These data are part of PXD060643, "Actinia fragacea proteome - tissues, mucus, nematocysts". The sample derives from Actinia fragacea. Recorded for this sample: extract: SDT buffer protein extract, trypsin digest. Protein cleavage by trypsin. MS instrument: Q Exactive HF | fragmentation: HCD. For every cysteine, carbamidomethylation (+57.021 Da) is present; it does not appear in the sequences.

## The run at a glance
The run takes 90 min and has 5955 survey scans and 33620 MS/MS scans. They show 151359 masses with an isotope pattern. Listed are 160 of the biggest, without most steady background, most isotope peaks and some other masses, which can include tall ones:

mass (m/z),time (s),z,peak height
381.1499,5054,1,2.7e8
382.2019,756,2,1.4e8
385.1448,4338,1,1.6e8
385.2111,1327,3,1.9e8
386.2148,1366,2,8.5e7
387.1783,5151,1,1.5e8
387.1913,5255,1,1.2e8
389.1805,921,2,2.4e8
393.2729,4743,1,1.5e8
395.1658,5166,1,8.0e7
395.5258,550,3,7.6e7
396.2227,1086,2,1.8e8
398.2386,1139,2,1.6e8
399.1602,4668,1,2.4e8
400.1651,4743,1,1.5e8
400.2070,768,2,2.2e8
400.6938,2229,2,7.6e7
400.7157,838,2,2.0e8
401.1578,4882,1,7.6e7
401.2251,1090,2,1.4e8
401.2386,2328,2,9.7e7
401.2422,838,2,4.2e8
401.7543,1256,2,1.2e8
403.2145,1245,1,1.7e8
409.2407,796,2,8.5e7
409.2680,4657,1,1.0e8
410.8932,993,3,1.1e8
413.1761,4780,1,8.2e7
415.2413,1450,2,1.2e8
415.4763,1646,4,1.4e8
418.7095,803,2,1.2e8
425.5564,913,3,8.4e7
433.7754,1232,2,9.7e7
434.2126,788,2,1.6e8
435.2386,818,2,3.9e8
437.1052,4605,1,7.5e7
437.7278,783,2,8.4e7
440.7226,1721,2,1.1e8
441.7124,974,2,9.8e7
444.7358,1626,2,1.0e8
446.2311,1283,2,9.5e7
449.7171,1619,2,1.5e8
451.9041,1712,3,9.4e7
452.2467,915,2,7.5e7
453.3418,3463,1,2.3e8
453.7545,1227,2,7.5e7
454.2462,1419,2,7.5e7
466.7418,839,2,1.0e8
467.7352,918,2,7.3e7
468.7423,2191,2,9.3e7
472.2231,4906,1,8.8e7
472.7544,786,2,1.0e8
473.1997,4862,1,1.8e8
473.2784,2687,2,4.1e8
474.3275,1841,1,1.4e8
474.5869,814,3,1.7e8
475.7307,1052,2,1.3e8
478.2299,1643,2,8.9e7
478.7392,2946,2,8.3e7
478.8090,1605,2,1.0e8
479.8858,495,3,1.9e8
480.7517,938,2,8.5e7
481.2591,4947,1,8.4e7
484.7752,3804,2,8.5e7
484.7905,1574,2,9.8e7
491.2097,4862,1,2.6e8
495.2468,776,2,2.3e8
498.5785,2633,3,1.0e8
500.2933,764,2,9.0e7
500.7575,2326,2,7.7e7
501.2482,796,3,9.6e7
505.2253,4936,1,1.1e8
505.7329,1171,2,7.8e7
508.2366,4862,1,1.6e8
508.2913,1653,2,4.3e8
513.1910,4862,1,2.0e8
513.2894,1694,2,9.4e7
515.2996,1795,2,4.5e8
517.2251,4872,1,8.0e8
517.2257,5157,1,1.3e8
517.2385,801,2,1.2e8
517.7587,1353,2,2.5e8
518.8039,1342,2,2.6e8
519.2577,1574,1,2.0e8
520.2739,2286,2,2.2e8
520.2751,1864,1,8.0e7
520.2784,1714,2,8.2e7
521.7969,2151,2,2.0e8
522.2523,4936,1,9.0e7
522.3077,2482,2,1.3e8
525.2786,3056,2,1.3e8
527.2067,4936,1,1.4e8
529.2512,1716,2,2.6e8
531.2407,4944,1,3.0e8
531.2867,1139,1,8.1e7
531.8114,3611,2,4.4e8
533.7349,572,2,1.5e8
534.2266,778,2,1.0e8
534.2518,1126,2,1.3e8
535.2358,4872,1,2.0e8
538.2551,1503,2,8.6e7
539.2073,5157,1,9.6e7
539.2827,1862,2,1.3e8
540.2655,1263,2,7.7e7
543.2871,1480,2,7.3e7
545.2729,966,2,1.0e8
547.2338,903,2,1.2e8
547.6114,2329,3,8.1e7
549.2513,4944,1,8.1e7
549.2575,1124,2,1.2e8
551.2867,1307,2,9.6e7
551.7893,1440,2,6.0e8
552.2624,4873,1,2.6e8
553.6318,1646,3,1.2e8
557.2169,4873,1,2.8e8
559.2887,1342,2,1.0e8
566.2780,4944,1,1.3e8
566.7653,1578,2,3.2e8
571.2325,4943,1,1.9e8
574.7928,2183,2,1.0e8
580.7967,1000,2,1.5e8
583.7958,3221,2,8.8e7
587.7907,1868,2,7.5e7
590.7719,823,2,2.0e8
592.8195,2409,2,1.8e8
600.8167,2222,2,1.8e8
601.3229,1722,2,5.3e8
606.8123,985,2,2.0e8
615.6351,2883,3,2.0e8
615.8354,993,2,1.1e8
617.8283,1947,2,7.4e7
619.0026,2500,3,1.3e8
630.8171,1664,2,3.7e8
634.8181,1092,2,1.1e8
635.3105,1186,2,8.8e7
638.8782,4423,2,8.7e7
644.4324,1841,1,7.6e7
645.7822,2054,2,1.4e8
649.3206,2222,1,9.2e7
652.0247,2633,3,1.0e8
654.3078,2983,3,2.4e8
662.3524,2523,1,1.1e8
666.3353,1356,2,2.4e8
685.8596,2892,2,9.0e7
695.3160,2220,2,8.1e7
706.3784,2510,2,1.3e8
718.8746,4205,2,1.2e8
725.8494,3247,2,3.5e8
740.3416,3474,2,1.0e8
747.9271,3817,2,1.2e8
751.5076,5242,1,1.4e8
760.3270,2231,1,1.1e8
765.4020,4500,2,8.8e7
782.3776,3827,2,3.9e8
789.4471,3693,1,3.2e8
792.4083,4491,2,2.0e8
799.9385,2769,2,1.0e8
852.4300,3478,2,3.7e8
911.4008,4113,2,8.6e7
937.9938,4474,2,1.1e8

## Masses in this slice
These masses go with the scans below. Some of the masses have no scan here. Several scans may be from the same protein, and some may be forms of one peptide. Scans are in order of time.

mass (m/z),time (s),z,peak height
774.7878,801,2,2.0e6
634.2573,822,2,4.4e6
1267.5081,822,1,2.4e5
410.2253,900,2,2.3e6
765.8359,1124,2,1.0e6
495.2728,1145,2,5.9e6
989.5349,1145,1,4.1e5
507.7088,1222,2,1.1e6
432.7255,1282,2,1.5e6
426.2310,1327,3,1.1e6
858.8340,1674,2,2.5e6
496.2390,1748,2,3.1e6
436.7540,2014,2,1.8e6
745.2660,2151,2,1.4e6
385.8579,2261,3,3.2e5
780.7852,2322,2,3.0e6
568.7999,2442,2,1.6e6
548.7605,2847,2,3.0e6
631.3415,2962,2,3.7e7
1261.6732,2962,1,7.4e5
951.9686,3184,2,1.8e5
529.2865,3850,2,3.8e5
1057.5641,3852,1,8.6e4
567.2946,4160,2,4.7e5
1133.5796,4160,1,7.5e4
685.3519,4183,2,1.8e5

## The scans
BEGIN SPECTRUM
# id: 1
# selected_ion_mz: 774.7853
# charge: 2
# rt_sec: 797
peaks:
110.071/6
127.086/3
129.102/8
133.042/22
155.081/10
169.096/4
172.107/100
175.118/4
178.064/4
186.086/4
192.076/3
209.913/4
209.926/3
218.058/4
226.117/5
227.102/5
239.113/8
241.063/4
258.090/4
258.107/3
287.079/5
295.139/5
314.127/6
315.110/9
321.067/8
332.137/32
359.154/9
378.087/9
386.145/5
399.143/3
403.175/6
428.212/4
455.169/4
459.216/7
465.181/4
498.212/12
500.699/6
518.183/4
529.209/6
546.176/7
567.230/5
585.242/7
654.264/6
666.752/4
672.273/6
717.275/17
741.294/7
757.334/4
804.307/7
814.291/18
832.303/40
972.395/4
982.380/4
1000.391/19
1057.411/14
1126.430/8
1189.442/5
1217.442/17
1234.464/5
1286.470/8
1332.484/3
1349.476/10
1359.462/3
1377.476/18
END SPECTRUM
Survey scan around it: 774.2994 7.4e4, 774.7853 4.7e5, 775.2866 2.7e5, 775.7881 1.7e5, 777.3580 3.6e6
Sequences that fit: unknown

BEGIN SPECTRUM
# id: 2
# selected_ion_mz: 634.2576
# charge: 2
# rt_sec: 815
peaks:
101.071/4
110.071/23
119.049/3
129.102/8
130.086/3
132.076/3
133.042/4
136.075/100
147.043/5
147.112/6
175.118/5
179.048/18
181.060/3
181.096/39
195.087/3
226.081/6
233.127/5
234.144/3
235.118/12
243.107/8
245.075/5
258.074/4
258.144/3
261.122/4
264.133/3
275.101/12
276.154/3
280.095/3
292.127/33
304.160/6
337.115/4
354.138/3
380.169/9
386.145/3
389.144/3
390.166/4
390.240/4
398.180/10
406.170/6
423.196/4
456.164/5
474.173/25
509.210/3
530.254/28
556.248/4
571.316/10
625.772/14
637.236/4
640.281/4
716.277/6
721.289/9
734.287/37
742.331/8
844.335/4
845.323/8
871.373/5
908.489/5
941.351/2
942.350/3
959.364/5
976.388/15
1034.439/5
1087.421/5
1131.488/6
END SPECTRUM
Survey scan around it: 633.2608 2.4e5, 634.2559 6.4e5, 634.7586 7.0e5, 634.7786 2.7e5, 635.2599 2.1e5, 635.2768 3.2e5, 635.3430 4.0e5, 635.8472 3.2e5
Sequences that fit:
1. YQNQPYHGTC (confidence 99%)
Source protein: Four and a half LIM domains protein 2-like (LOC116299766, A0A6P8IAU5, Actinia tenebrosa)
Fragment matches: y1 179.048, y2 280.095, y3 337.115, y4 474.173, y5 637.236, y6 734.287, y8 976.388, b2 292.127, b3 406.170, y4-H2O 456.164, y6-H2O 716.277, y7-H2O 844.335, y7-NH3 845.323, y8-NH3 959.364, y9-NH3 1087.421, b2-NH3 275.101, b3-NH3 389.144, a2 264.133, internal HG 195.087, internal PY-CO 233.127, internal QN 243.107, internal PY 261.122, internal PYH 398.180, internal PYHGT 556.248, immonium Q 101.071, immonium H 110.071, immonium C(cam) 133.042, immonium Y 136.075

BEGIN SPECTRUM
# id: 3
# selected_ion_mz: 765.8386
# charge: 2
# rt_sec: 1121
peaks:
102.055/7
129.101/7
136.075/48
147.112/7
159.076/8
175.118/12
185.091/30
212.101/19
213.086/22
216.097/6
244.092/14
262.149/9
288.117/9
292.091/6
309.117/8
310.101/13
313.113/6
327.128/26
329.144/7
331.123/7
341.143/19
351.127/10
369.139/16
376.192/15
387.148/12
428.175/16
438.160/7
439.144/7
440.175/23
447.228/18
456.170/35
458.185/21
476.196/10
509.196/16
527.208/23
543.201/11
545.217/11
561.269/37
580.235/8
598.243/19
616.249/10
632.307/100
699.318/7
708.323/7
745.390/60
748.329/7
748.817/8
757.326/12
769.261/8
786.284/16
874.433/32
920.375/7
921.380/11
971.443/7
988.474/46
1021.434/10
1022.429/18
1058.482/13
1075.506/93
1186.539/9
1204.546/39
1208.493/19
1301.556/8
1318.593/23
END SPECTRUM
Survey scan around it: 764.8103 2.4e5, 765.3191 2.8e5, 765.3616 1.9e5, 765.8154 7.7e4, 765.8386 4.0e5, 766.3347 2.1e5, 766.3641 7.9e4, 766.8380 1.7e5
Sequences that fit:
1. DPNESNEIANANSR (confidence 99%)
Source protein: Ribosomal protein L19 (LOC116290129, A0A6P8HJW1, Actinia tenebrosa)
Fragment matches: y1 175.118, y2 262.149, y3 376.192, y4 447.228, y5 561.269, y6 632.307, y7 745.390, y8 874.433, y9 988.474, y10 1075.506, y11 1204.546, y12 1318.593, y13++ 708.323, b2 213.086, b3 327.128, b4 456.170, b5 543.201, b7 786.284, y9-NH3 971.443, y10-NH3 1058.482, y11-H2O 1186.539, y12-NH3 1301.556, y13-H2O++ 699.318, b3-H2O 309.117, b3-NH3 310.101, b4-H2O 438.160, b4-NH3 439.144, b7-NH3 769.261, a2 185.091, a4 428.175, p-NH3++ 757.326, internal PN 212.101, internal NE-CO 216.097, internal NE 244.092, internal NES-H2O 313.113, internal NES 331.123, internal PNE 341.143, immonium E 102.055

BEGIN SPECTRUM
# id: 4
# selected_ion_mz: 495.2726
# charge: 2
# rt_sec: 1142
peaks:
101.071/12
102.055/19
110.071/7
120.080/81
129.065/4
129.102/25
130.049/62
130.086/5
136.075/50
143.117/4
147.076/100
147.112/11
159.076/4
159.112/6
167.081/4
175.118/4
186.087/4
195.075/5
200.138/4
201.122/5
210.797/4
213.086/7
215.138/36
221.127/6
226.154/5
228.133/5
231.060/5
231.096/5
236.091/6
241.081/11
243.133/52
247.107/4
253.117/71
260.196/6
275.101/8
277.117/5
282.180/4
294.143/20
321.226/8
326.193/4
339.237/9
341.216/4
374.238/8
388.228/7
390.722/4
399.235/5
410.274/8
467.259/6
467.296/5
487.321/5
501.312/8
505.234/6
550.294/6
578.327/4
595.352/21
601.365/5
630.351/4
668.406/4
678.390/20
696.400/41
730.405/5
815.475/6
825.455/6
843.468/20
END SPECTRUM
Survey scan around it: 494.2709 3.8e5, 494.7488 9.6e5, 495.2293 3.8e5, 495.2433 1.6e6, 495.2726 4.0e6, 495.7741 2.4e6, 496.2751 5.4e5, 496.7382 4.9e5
Sequences that fit:
1. KPLAGQTFQ (confidence 99%)
Source protein: Four and a half LIM domains protein 2-like (LOC116299766, A0A6P8IAU5, Actinia tenebrosa)
Fragment matches: y1 147.076, y2 294.143, b2 226.154, b3 339.237, b4 410.274, b5 467.296, b6 595.352, b7 696.400, b8 843.468, y1-H2O 129.065, y1-NH3 130.049, y2-NH3 277.117, y4-H2O 505.234, b3-H2O 321.226, b6-NH3 578.327, b7-H2O 678.390, b8-H2O 825.455, a7 668.406, a8 815.475, internal GQ 186.087, internal PLA 282.180, internal PLAGQ 467.259, immonium Q 101.071, immonium F 120.080

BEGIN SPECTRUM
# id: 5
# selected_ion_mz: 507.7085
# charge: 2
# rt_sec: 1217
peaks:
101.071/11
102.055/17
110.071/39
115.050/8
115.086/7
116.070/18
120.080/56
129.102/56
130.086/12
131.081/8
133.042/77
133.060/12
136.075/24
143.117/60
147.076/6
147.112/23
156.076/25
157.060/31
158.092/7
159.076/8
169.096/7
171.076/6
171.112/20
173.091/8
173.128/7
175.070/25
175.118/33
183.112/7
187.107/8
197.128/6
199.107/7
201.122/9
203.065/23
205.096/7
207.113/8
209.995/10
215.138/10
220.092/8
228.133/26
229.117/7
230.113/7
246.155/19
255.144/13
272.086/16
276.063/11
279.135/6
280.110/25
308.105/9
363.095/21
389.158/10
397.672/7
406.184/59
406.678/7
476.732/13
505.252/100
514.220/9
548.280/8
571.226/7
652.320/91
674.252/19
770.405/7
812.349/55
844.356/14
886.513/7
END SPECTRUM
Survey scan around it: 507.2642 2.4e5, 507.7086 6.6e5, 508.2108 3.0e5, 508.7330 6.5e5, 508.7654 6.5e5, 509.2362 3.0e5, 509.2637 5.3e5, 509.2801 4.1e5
Sequences that fit:
1. SDCFVCAR (confidence 99%)
Source protein: Four and a half LIM domains protein 2-like (LOC116299766, A0A6P8IAU5, Actinia tenebrosa)
Fragment matches: y1 175.118, y2 246.155, y3 406.184, y4 505.252, y5 652.320, y6 812.349, y6++ 406.678, b2 203.065, b3 363.095, y1-NH3 158.092, y3-NH3 389.158, a2 175.070, immonium F 120.080, immonium C(cam) 133.042

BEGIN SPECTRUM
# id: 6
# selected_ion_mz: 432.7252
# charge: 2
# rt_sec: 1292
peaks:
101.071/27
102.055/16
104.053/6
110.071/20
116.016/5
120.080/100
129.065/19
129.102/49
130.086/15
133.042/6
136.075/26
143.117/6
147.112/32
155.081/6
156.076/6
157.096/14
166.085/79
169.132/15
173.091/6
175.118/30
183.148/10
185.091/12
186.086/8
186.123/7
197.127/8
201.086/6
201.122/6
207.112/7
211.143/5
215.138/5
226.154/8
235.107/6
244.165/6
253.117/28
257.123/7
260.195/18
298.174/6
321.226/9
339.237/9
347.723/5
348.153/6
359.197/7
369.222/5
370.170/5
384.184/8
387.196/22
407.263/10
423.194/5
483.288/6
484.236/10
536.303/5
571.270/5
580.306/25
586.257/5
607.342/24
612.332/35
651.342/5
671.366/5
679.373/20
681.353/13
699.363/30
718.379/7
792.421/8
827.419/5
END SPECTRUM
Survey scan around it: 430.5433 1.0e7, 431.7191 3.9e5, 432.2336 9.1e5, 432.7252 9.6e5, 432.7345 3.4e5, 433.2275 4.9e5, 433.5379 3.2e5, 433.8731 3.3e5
Sequences that fit:
1. KPLSGESF (confidence 95%)
Source protein: Four and a half LIM domains protein 2-like (LOC116299766, A0A6P8IAU5, Actinia tenebrosa)
Fragment matches: y1 166.085, y2 253.117, b2 226.154, b3 339.237, b5 483.288, b6 612.332, b7 699.363, y2-H2O 235.107, b3-H2O 321.226, b7-H2O 681.353, a7 671.366, internal PLS 298.174, internal PLSGE 484.236, internal PLSGES 571.270, immonium E 102.055, immonium F 120.080

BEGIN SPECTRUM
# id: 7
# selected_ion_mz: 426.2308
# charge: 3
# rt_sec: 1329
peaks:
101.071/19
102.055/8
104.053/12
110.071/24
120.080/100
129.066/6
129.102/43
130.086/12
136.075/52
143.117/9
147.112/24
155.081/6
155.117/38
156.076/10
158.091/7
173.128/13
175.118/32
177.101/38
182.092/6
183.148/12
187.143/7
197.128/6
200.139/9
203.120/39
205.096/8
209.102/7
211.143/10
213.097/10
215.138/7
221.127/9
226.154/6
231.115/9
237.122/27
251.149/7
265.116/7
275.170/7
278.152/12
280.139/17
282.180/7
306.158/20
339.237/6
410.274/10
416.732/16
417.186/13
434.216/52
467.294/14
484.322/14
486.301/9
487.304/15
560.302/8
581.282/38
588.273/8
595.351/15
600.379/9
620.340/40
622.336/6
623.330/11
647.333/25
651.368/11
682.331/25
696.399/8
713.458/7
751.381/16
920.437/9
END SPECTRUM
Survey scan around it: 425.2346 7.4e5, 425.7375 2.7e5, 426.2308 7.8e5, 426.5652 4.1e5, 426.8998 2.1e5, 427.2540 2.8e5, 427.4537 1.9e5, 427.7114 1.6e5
Relative to scan 4, the neutral mass is about 287.14 Da heavier. Recurring here: scan 4's b2, b3, b4, b5, b6 and b7. Moved by the same mass: that scan's y1 to 434.216 (y3 here), y2 to 581.282 (y4 here).
Sequences that fit:
1. KPLAGQTFQMR (confidence 99%)
Source protein: Four and a half LIM domains protein 2-like (LOC116299766, A0A6P8IAU5, Actinia tenebrosa)
Fragment matches: y1 175.118, y2 306.158, y3 434.216, y4 581.282, y5 682.331, b2 226.154, b3 339.237, b4 410.274, b5 467.294, b6 595.351, b7 696.399, y1-NH3 158.091, y3-NH3 417.186, y8-H2O 920.437, b4-NH3++ 197.128, internal PLA 282.180, immonium Q 101.071, immonium M 104.053, immonium F 120.080

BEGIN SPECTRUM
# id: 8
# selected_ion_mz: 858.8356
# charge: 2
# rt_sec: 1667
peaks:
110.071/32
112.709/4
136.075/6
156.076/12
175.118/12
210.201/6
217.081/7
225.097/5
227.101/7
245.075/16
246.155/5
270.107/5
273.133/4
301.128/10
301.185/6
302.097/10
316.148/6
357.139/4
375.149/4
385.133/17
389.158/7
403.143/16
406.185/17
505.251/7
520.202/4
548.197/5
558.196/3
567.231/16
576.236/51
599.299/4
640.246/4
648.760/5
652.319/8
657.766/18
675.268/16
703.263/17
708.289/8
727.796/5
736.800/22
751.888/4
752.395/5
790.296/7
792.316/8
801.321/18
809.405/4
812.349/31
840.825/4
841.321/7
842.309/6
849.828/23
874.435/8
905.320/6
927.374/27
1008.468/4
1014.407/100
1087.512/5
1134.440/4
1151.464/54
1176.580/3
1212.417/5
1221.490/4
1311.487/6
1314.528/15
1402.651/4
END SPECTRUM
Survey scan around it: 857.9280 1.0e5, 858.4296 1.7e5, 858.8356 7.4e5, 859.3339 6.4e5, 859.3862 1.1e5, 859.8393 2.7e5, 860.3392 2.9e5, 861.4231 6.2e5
Relative to scan 5, this peptide measures about 702.25 Da heavier. The peaks in common include scan 5's y1, y2, y3, y4, y5 and y6. Moved by the same mass: that scan's b2 to 905.320 (b8 here).
Sequences that fit:
1. DEGTYHSDCFVCAR (confidence 99%)
Source protein: Four and a half LIM domains protein 2-like (LOC116299766, A0A6P8IAU5, Actinia tenebrosa)
Fragment matches: y1 175.118, y2 246.155, y3 406.185, y4 505.251, y5 652.319, y6 812.349, y7 927.374, y8 1014.407, y9 1151.464, y9++ 576.236, y10 1314.528, y10++ 657.766, y11++ 708.289, y12++ 736.800, y13++ 801.321, b2 245.075, b3 302.097, b4 403.143, b6 703.263, b7 790.296, b8 905.320, b10 1212.417, b11 1311.487, y3-NH3 389.158, y9-NH3 1134.440, y9-H2O++ 567.231, y10-H2O++ 648.760, y12-H2O++ 727.796, y13-H2O++ 792.316, b4-H2O 385.133, b5-H2O 548.197, a2 217.081, a4 375.149, a6 675.268, p-H2O++ 849.828, internal HS 225.097, internal YH-CO 273.133, internal YH 301.128, immonium H 110.071, immonium Y 136.075

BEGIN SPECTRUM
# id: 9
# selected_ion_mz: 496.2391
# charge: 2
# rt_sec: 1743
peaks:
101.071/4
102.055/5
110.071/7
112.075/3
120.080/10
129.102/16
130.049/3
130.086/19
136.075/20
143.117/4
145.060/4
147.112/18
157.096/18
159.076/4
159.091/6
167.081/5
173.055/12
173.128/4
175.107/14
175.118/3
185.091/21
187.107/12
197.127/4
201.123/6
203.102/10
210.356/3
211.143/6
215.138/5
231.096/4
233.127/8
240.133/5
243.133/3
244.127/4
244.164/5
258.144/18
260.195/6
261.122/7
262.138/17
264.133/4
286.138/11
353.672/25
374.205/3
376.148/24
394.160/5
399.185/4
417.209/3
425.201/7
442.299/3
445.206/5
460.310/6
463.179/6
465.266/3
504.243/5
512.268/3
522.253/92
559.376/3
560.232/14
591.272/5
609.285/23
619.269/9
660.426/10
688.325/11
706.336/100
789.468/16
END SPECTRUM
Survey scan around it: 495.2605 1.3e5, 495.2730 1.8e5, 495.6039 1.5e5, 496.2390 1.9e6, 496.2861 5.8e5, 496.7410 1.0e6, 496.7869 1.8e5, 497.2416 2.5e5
Sequences that fit:
1. DGIPSPYDK (confidence 99%)
Source protein: Large ribosomal subunit protein uL13 (LOC116306645, A0A6P8IZI8, Actinia tenebrosa)
Fragment matches: y1 147.112, y2 262.138, y3 425.201, y4 522.253, y5 609.285, y6 706.336, y6++ 353.672, b2 173.055, b3 286.138, y1-H2O 129.102, y1-NH3 130.086, y2-H2O 244.127, y4-H2O 504.243, y5-H2O 591.272, y6-H2O 688.325, a2 145.060, a3 258.144, internal PS-CO 157.096, internal PS-H2O 167.081, internal PS 185.091, internal IP 211.143, internal PY-CO 233.127, internal PY 261.122, internal PYD 376.148, internal PSPY 445.206, internal SPYD 463.179, internal PSPYD 560.232, immonium Y 136.075

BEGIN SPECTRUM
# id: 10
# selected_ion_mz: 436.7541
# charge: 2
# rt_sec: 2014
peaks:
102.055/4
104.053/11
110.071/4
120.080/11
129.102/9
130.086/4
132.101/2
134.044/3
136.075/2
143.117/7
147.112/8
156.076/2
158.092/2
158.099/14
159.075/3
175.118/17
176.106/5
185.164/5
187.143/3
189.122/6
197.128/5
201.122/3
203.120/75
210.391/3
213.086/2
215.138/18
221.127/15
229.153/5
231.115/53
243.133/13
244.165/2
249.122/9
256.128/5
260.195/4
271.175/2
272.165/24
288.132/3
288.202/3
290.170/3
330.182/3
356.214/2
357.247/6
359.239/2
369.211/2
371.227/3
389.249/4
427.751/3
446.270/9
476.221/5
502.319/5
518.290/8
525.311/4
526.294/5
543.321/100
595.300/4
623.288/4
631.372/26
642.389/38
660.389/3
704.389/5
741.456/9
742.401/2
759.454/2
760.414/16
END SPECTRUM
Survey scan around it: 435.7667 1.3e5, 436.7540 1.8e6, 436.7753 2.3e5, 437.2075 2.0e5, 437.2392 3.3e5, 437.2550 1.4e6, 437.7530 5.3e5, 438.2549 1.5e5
Sequences that fit:
1. MVVPSALR (confidence 99%)
Source protein: Large ribosomal subunit protein uL13 (LOC116306645, A0A6P8IZI8, Actinia tenebrosa)
Fragment matches: y1 175.118, y2 288.202, y3 359.239, y4 446.270, y5 543.321, y5++ 272.165, y6 642.389, y7 741.456, b2 231.115, b3 330.182, y1-NH3 158.092, y2-NH3 271.175, y5-H2O 525.311, y5-NH3 526.294, a2 203.120, p-H2O++ 427.751, internal SA 159.075, internal VP 197.128, internal PSA 256.128, internal PSAL 369.211, immonium M 104.053

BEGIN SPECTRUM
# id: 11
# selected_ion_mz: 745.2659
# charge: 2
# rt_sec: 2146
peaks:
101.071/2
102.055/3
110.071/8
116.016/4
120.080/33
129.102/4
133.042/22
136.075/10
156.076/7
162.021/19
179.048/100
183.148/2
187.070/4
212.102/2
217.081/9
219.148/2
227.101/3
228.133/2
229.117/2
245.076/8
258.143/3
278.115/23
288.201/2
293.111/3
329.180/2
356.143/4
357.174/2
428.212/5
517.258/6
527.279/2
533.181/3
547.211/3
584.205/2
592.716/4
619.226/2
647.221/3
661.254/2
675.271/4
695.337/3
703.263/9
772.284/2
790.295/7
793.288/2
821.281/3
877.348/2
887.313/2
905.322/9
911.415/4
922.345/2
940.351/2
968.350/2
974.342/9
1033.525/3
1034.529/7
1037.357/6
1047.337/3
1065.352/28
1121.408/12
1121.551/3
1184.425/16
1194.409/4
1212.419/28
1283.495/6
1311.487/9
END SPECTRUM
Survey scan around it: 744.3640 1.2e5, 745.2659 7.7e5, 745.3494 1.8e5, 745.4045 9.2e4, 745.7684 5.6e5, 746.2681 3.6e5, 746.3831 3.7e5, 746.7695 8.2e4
Compared with scan 8, the neutral mass is about 227.14 Da lighter. Shared peaks include that scan's b2, b6, b7, b8, b10 and b11. Shifted by that mass: that scan's y3 to 179.048 (y1 here), y4 to 278.115 (y2 here).
Sequences that fit:
1. DEGTYHSDCFVC (confidence 99%)
Source protein: Four and a half LIM domains protein 2-like (LOC116299766, A0A6P8IAU5, Actinia tenebrosa)
Fragment matches: y1 179.048, y2 278.115, b2 245.076, b6 703.263, b7 790.295, b8 905.322, b9 1065.352, b9++ 533.181, b10 1212.419, b11 1311.487, b7-H2O 772.284, b8-H2O 887.313, b9-H2O 1047.337, b10-H2O 1194.409, a2 217.081, a6 675.271, a9 1037.357, a10 1184.425, a11 1283.495, internal EG 187.070, immonium E 102.055, immonium H 110.071, immonium F 120.080, immonium C(cam) 133.042, immonium Y 136.075

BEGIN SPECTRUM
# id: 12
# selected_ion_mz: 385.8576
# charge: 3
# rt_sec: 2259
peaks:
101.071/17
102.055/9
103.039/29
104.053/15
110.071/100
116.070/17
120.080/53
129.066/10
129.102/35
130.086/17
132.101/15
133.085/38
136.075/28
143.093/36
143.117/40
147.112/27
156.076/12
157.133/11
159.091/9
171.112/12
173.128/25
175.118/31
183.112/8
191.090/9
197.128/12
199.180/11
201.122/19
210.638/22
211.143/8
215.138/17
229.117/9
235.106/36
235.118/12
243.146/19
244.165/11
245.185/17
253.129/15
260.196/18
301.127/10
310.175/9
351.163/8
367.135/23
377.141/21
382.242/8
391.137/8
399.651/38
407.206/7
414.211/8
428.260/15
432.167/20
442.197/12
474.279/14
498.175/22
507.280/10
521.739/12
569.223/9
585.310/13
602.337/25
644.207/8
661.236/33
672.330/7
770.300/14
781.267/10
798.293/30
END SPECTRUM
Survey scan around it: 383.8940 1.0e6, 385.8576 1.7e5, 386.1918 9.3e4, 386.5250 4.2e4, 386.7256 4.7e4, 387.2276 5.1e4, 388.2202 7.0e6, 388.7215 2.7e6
Sequences that fit:
1. IDNHMYHIL (confidence 90%)
Source protein: Ribosomal protein L19 (LOC116290129, A0A6P8HJW1, Actinia tenebrosa)
Fragment matches: y1 132.101, y2 245.185, y3 382.242, y6++ 407.206, y8++ 521.739, b2 229.117, a2 201.122, immonium M 104.053, immonium H 110.071, immonium Y 136.075

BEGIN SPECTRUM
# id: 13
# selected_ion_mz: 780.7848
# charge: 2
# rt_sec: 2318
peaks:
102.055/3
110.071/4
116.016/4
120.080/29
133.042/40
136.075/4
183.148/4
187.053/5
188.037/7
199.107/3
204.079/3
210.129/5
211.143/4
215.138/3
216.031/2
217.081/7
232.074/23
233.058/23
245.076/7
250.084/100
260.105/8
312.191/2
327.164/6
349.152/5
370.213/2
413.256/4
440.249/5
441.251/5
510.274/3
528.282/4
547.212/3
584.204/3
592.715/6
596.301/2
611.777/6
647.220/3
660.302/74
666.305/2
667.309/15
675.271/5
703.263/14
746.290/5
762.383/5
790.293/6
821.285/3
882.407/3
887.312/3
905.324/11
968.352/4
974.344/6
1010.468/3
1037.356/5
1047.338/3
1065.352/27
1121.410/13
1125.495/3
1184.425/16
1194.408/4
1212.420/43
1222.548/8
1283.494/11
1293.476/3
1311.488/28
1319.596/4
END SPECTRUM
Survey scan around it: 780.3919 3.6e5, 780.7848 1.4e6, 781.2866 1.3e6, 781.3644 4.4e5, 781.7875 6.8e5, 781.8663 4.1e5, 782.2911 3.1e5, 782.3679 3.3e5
Relative to scan 11, the neutral mass is about 71.04 Da heavier. Recurring here: that scan's b2, b6, b7, b8, b9, b10 and b11. Shifted by that mass: that scan's y1 to 250.084 (y2 here), y2 to 349.152 (y3 here).
Sequences that fit:
1. DEGTYHSDCFVCA (confidence 99%)
Source protein: Four and a half LIM domains protein 2-like (LOC116299766, A0A6P8IAU5, Actinia tenebrosa)
Fragment matches: y2 250.084, y3 349.152, b2 245.076, b6 703.263, b7 790.293, b8 905.324, b9 1065.352, b10 1212.420, b11 1311.488, y2-H2O 232.074, b8-H2O 887.312, b9-H2O 1047.338, b10-H2O 1194.408, b11-H2O 1293.476, a2 217.081, a6 675.271, a9 1037.356, a10 1184.425, a11 1283.494, internal VC 260.105, immonium E 102.055, immonium H 110.071, immonium F 120.080, immonium C(cam) 133.042, immonium Y 136.075

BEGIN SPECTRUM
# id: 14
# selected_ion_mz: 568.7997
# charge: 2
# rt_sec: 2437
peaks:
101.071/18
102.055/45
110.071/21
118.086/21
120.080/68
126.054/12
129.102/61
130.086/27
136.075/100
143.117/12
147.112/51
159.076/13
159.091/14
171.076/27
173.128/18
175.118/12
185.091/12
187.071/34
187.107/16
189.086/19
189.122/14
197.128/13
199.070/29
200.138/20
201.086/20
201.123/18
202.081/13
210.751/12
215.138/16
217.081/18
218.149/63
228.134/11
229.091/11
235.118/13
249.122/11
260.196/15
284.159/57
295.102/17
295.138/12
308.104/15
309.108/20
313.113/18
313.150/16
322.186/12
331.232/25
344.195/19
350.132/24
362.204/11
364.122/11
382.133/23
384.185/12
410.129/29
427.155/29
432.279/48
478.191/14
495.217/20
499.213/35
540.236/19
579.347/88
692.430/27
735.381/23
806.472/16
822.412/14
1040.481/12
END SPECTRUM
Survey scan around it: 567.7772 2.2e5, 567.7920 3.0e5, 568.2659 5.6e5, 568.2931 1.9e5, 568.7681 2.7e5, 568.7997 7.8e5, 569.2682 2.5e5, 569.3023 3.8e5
Sequences that fit:
1. ESNNIFTIAK (confidence 99%)
Source protein: AP complex subunit beta (LOC116292641, A0A6P8HJ22, Actinia tenebrosa)
Fragment matches: y1 147.112, y2 218.149, y3 331.232, y4 432.279, y5 579.347, y6 692.430, y7 806.472, b2 217.081, y1-H2O 129.102, y1-NH3 130.086, y2-H2O 200.138, y2-NH3 201.123, b2-H2O 199.070, b3-H2O 313.113, b4-H2O 427.155, b5-H2O 540.236, a1 102.055, a2 189.086, internal IFT-H2O 344.195, internal IFT 362.204, immonium F 120.080

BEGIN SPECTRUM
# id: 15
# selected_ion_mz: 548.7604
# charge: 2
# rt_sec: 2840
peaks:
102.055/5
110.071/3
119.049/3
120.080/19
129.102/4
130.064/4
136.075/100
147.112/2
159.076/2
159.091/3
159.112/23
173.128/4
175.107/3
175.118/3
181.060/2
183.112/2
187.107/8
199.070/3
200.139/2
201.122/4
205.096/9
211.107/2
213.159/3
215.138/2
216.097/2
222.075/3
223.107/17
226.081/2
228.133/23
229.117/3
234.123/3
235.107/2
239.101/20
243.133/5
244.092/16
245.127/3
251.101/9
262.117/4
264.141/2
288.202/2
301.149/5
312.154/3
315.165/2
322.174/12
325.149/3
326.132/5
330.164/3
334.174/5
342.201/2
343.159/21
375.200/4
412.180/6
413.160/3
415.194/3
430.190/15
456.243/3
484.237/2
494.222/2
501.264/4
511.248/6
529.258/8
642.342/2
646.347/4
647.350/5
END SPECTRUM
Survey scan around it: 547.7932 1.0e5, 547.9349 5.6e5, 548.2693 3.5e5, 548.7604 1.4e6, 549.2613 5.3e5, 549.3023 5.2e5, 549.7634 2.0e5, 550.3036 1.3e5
Sequences that fit:
1. SVNEVIESYG (confidence 99%)
Source protein: Large ribosomal subunit protein uL13 (LOC116306645, A0A6P8IZI8, Actinia tenebrosa)
Fragment matches: y2 239.101, y3 326.132, b2 187.107, b3 301.149, b4 430.190, b5 529.258, b6 642.342, b4-H2O 412.180, b4-NH3 413.160, b5-H2O 511.248, a2 159.112, a5 501.264, internal EV-CO 201.122, internal EV-H2O 211.107, internal VI 213.159, internal IE-CO 215.138, internal NE-CO 216.097, internal SY-CO 223.107, internal NE-H2O 226.081, internal EV 229.117, internal IE 243.133, internal NE 244.092, internal SY 251.101, internal IES-H2O 312.154, internal VNE-H2O 325.149, internal IES 330.164, internal EVI 342.201, internal VNE 343.159, internal NEVI 456.243, immonium E 102.055, immonium Y 136.075

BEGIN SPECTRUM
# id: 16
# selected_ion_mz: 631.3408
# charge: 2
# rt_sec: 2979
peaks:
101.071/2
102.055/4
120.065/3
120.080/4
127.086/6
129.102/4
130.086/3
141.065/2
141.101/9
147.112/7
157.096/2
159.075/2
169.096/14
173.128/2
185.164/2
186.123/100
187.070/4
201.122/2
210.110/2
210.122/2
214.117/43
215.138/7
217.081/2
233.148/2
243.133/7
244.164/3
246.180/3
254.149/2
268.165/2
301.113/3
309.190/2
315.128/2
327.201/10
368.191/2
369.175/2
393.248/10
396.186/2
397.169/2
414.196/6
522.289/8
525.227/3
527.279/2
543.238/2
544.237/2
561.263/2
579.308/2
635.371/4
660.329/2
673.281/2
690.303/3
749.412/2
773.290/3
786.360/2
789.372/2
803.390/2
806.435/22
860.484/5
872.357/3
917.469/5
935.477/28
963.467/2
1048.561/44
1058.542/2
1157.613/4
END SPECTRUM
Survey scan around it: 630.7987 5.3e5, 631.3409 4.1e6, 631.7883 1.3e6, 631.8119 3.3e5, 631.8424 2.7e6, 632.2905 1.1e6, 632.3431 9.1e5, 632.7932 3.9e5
Sequences that fit:
1. NVLEGNIEFVK (confidence 99%)
Source protein: Four and a half LIM domains protein 2-like (LOC116299766, A0A6P8IAU5, Actinia tenebrosa)
Fragment matches: y1 147.112, y2 246.180, y3 393.248, y4 522.289, y5 635.371, y6 749.412, y7 806.435, y8 935.477, y9 1048.561, b2 214.117, b3 327.201, y1-H2O 129.102, y1-NH3 130.086, y8-H2O 917.469, b3-H2O 309.190, a2 186.123, internal EG-CO 159.075, internal EG 187.070, internal LE-CO 215.138, internal LE 243.133, internal EGN 301.113, internal LEGN 414.196, immonium E 102.055, immonium F 120.080

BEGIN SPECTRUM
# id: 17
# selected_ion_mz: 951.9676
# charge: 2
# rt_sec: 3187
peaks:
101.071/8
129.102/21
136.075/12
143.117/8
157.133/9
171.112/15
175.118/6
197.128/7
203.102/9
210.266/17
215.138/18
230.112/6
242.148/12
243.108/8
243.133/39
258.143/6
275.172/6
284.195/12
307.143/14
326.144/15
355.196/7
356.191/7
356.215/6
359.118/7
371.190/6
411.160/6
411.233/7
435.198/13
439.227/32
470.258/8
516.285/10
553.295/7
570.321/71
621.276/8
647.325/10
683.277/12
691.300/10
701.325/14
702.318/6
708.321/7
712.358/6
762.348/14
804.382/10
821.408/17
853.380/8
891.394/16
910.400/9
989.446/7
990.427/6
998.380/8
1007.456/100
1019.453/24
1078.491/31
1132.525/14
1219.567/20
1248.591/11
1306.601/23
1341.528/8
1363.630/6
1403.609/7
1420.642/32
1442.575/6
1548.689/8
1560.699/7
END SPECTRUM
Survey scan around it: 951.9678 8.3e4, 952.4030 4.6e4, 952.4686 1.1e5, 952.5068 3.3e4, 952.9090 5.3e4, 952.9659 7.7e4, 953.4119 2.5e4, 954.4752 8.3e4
Sequences that fit:
1. AVIEQNGLAPGGLNFDCK (confidence 99%)
Source protein: Xylose isomerase (LOC116290900, A0A6P8HMK7, Actinia tenebrosa)
Fragment matches: y2 307.143, y5 683.277, y7 853.380, y8 910.400, y9 1007.456, y10 1078.491, y12 1248.591, b2 171.112, b3 284.195, b7 712.358, y1-H2O 129.102, y9-H2O 989.446, y9-NH3 990.427, a2 143.117, internal NGLA 356.191, internal IEQ 371.190, internal PGGLN 439.227, internal VIEQ 470.258, immonium Q 101.071
Another precursor seems to contribute: AIGGYTGNTAMDMWCQK, charge 2, m/z 952.40; its peaks: b3 242.148, y2 275.172, y3 435.198, y4 621.276, y7 998.380, y11 1341.528, y12 1442.575

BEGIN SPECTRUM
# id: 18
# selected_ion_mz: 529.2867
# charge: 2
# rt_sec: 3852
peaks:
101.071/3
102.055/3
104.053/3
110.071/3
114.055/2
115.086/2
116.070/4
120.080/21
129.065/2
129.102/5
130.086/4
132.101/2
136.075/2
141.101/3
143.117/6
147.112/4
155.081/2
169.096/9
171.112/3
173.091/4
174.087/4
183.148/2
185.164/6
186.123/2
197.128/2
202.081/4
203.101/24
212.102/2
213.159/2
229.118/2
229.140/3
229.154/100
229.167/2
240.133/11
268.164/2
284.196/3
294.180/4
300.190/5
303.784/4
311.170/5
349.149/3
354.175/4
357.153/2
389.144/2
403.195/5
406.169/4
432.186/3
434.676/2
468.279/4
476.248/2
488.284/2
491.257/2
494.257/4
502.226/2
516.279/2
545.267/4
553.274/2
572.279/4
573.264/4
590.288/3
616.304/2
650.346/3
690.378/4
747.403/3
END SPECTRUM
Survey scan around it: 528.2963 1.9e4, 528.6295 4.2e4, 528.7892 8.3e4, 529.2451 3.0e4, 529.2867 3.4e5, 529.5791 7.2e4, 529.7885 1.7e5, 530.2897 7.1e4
Sequences that fit:
1. NSFGLAPAAPL (confidence 99%)
Source protein: AP complex subunit beta (LOC116292641, A0A6P8HJ22, Actinia tenebrosa)
Fragment matches: y1 132.101, y2 229.154, y3 300.190, y5 468.279, b2 202.081, b3 349.149, b4 406.169, b6 590.288, b4-NH3 389.144, b5-NH3 502.226, b6-H2O 572.279, b6-NH3 573.264, a2 174.087, internal AP-CO 141.101, internal GL-CO 143.117, internal AP 169.096, internal GL 171.112, internal APA 240.133, internal APAA 311.170, immonium F 120.080

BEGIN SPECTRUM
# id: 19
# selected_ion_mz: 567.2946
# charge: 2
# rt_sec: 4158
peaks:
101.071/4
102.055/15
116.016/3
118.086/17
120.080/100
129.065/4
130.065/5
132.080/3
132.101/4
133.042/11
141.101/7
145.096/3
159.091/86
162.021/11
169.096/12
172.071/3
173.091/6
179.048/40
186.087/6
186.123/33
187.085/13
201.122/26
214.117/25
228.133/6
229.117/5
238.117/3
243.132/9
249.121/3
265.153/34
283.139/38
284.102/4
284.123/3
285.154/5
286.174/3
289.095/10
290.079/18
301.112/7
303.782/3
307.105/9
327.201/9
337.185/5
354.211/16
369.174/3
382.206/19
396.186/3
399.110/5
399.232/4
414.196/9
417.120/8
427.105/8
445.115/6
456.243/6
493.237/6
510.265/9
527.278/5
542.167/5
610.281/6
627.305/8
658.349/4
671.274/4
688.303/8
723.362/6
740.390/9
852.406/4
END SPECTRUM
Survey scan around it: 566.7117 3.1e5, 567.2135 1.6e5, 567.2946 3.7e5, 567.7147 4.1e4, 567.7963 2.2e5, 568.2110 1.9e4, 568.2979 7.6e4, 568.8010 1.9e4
Compared with scan 16, the neutral mass is about 128.09 Da lighter. The peaks in common include scan 16's b2 and b3. Shifted by that mass: scan 16's y2 to 118.086 (y1 here), y3 to 265.153 (y2 here).
Sequences that fit:
1. NVLEGNIEFV (confidence 99%)
Source protein: Four and a half LIM domains protein 2-like (LOC116299766, A0A6P8IAU5, Actinia tenebrosa)
Fragment matches: y1 118.086, y2 265.153, b2 214.117, b3 327.201, b4 456.243, b6 627.305, b7 740.390, b6-NH3 610.281, b7-NH3 723.362, b8-NH3 852.406, a2 186.123, internal GNI 285.154, internal EGN 301.112, internal LEGN 414.196, immonium E 102.055, immonium F 120.080

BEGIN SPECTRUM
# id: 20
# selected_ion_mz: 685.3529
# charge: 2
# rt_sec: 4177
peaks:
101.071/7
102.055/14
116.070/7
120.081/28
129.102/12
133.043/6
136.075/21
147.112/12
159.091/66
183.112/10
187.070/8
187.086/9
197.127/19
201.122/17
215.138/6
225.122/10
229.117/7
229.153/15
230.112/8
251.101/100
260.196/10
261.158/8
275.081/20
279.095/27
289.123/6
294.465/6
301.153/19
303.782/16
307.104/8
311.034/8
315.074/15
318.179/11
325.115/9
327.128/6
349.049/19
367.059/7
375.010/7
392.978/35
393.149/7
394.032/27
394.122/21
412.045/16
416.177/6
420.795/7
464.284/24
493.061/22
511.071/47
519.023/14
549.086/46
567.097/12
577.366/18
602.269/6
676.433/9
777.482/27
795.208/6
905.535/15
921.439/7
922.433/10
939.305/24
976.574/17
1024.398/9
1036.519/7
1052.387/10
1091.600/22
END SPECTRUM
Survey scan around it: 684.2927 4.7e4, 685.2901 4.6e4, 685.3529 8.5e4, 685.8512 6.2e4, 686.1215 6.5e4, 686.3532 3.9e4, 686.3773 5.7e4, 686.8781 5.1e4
Sequences that fit:
1. DYDAQTVIGFLK (confidence 99%)
Source protein: Xylose isomerase (LOC116290900, A0A6P8HMK7, Actinia tenebrosa)
Fragment matches: y1 147.112, y2 260.196, y4 464.284, y5 577.366, y6 676.433, y7 777.482, y8 905.535, y9 976.574, y10 1091.600, b2 279.095, b3 394.122, y1-H2O 129.102, a2 251.101, internal IGF 318.179, internal DAQT 416.177, immonium Q 101.071, immonium F 120.081, immonium Y 136.075

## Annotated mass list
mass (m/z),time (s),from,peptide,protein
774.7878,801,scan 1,unknown,-
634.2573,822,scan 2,YQNQPYHGTC,Four and a half LIM domains protein 2-like (A0A6P8IAU5)
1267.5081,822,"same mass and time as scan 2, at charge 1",YQNQPYHGTC,Four and a half LIM domains protein 2-like (A0A6P8IAU5)
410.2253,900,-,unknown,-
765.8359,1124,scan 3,DPNESNEIANANSR,Ribosomal protein L19 (A0A6P8HJW1)
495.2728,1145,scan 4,KPLAGQTFQ,Four and a half LIM domains protein 2-like (A0A6P8IAU5)
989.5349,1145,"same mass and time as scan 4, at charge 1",KPLAGQTFQ,Four and a half LIM domains protein 2-like (A0A6P8IAU5)
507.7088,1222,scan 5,SDCFVCAR,Four and a half LIM domains protein 2-like (A0A6P8IAU5)
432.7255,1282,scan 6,KPLSGESF,Four and a half LIM domains protein 2-like (A0A6P8IAU5)
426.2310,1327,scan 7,KPLAGQTFQMR,Four and a half LIM domains protein 2-like (A0A6P8IAU5)
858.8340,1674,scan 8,DEGTYHSDCFVCAR,Four and a half LIM domains protein 2-like (A0A6P8IAU5)
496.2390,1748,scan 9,DGIPSPYDK,Large ribosomal subunit protein uL13 (A0A6P8IZI8)
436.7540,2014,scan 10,MVVPSALR,Large ribosomal subunit protein uL13 (A0A6P8IZI8)
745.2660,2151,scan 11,DEGTYHSDCFVC,Four and a half LIM domains protein 2-like (A0A6P8IAU5)
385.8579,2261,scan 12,IDNHMYHIL,Ribosomal protein L19 (A0A6P8HJW1)
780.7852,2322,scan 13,DEGTYHSDCFVCA,Four and a half LIM domains protein 2-like (A0A6P8IAU5)
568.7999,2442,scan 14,ESNNIFTIAK,AP complex subunit beta (A0A6P8HJ22)
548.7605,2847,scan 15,SVNEVIESYG,Large ribosomal subunit protein uL13 (A0A6P8IZI8)
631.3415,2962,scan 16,NVLEGNIEFVK,Four and a half LIM domains protein 2-like (A0A6P8IAU5)
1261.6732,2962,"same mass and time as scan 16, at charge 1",NVLEGNIEFVK,Four and a half LIM domains protein 2-like (A0A6P8IAU5)
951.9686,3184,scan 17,AVIEQNGLAPGGLNFDCK,Xylose isomerase (A0A6P8HMK7)
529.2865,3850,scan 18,NSFGLAPAAPL,AP complex subunit beta (A0A6P8HJ22)
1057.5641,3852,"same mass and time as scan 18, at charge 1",NSFGLAPAAPL,AP complex subunit beta (A0A6P8HJ22)
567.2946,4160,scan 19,NVLEGNIEFV,Four and a half LIM domains protein 2-like (A0A6P8IAU5)
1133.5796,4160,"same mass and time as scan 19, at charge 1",NVLEGNIEFV,Four and a half LIM domains protein 2-like (A0A6P8IAU5)
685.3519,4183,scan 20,DYDAQTVIGFLK,Xylose isomerase (A0A6P8HMK7)

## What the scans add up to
- Scans 2, 4, 5, 6, 7, 8, 11, 13, 16 and 19: 10 peptides of Four and a half LIM domains protein 2-like (LOC116299766, A0A6P8IAU5, Actinia tenebrosa). These scans cover residues 19-28, 36-46, 81-94, 130-140 and 158-165 of its 180 residues.
- Scans 3 and 12: 2 peptides of Ribosomal protein L19 (LOC116290129, A0A6P8HJW1, Actinia tenebrosa). These scans cover residues 25-38 and 115-123 of its 197 residues.
- Scans 9, 10 and 15: 3 peptides of Large ribosomal subunit protein uL13 (LOC116306645, A0A6P8IZI8, Actinia tenebrosa). These scans cover residues 106-114, 118-125 and 191-200 of its 201 residues.
- Scans 14 and 18: 2 peptides of AP complex subunit beta (LOC116292641, A0A6P8HJ22, Actinia tenebrosa). These scans cover residues 762-772 and 871-880 of its 939 residues.
- Scans 17 and 20: 2 peptides of Xylose isomerase (LOC116290900, A0A6P8HMK7, Actinia tenebrosa). These scans cover residues 264-275 and 344-361 of its 456 residues.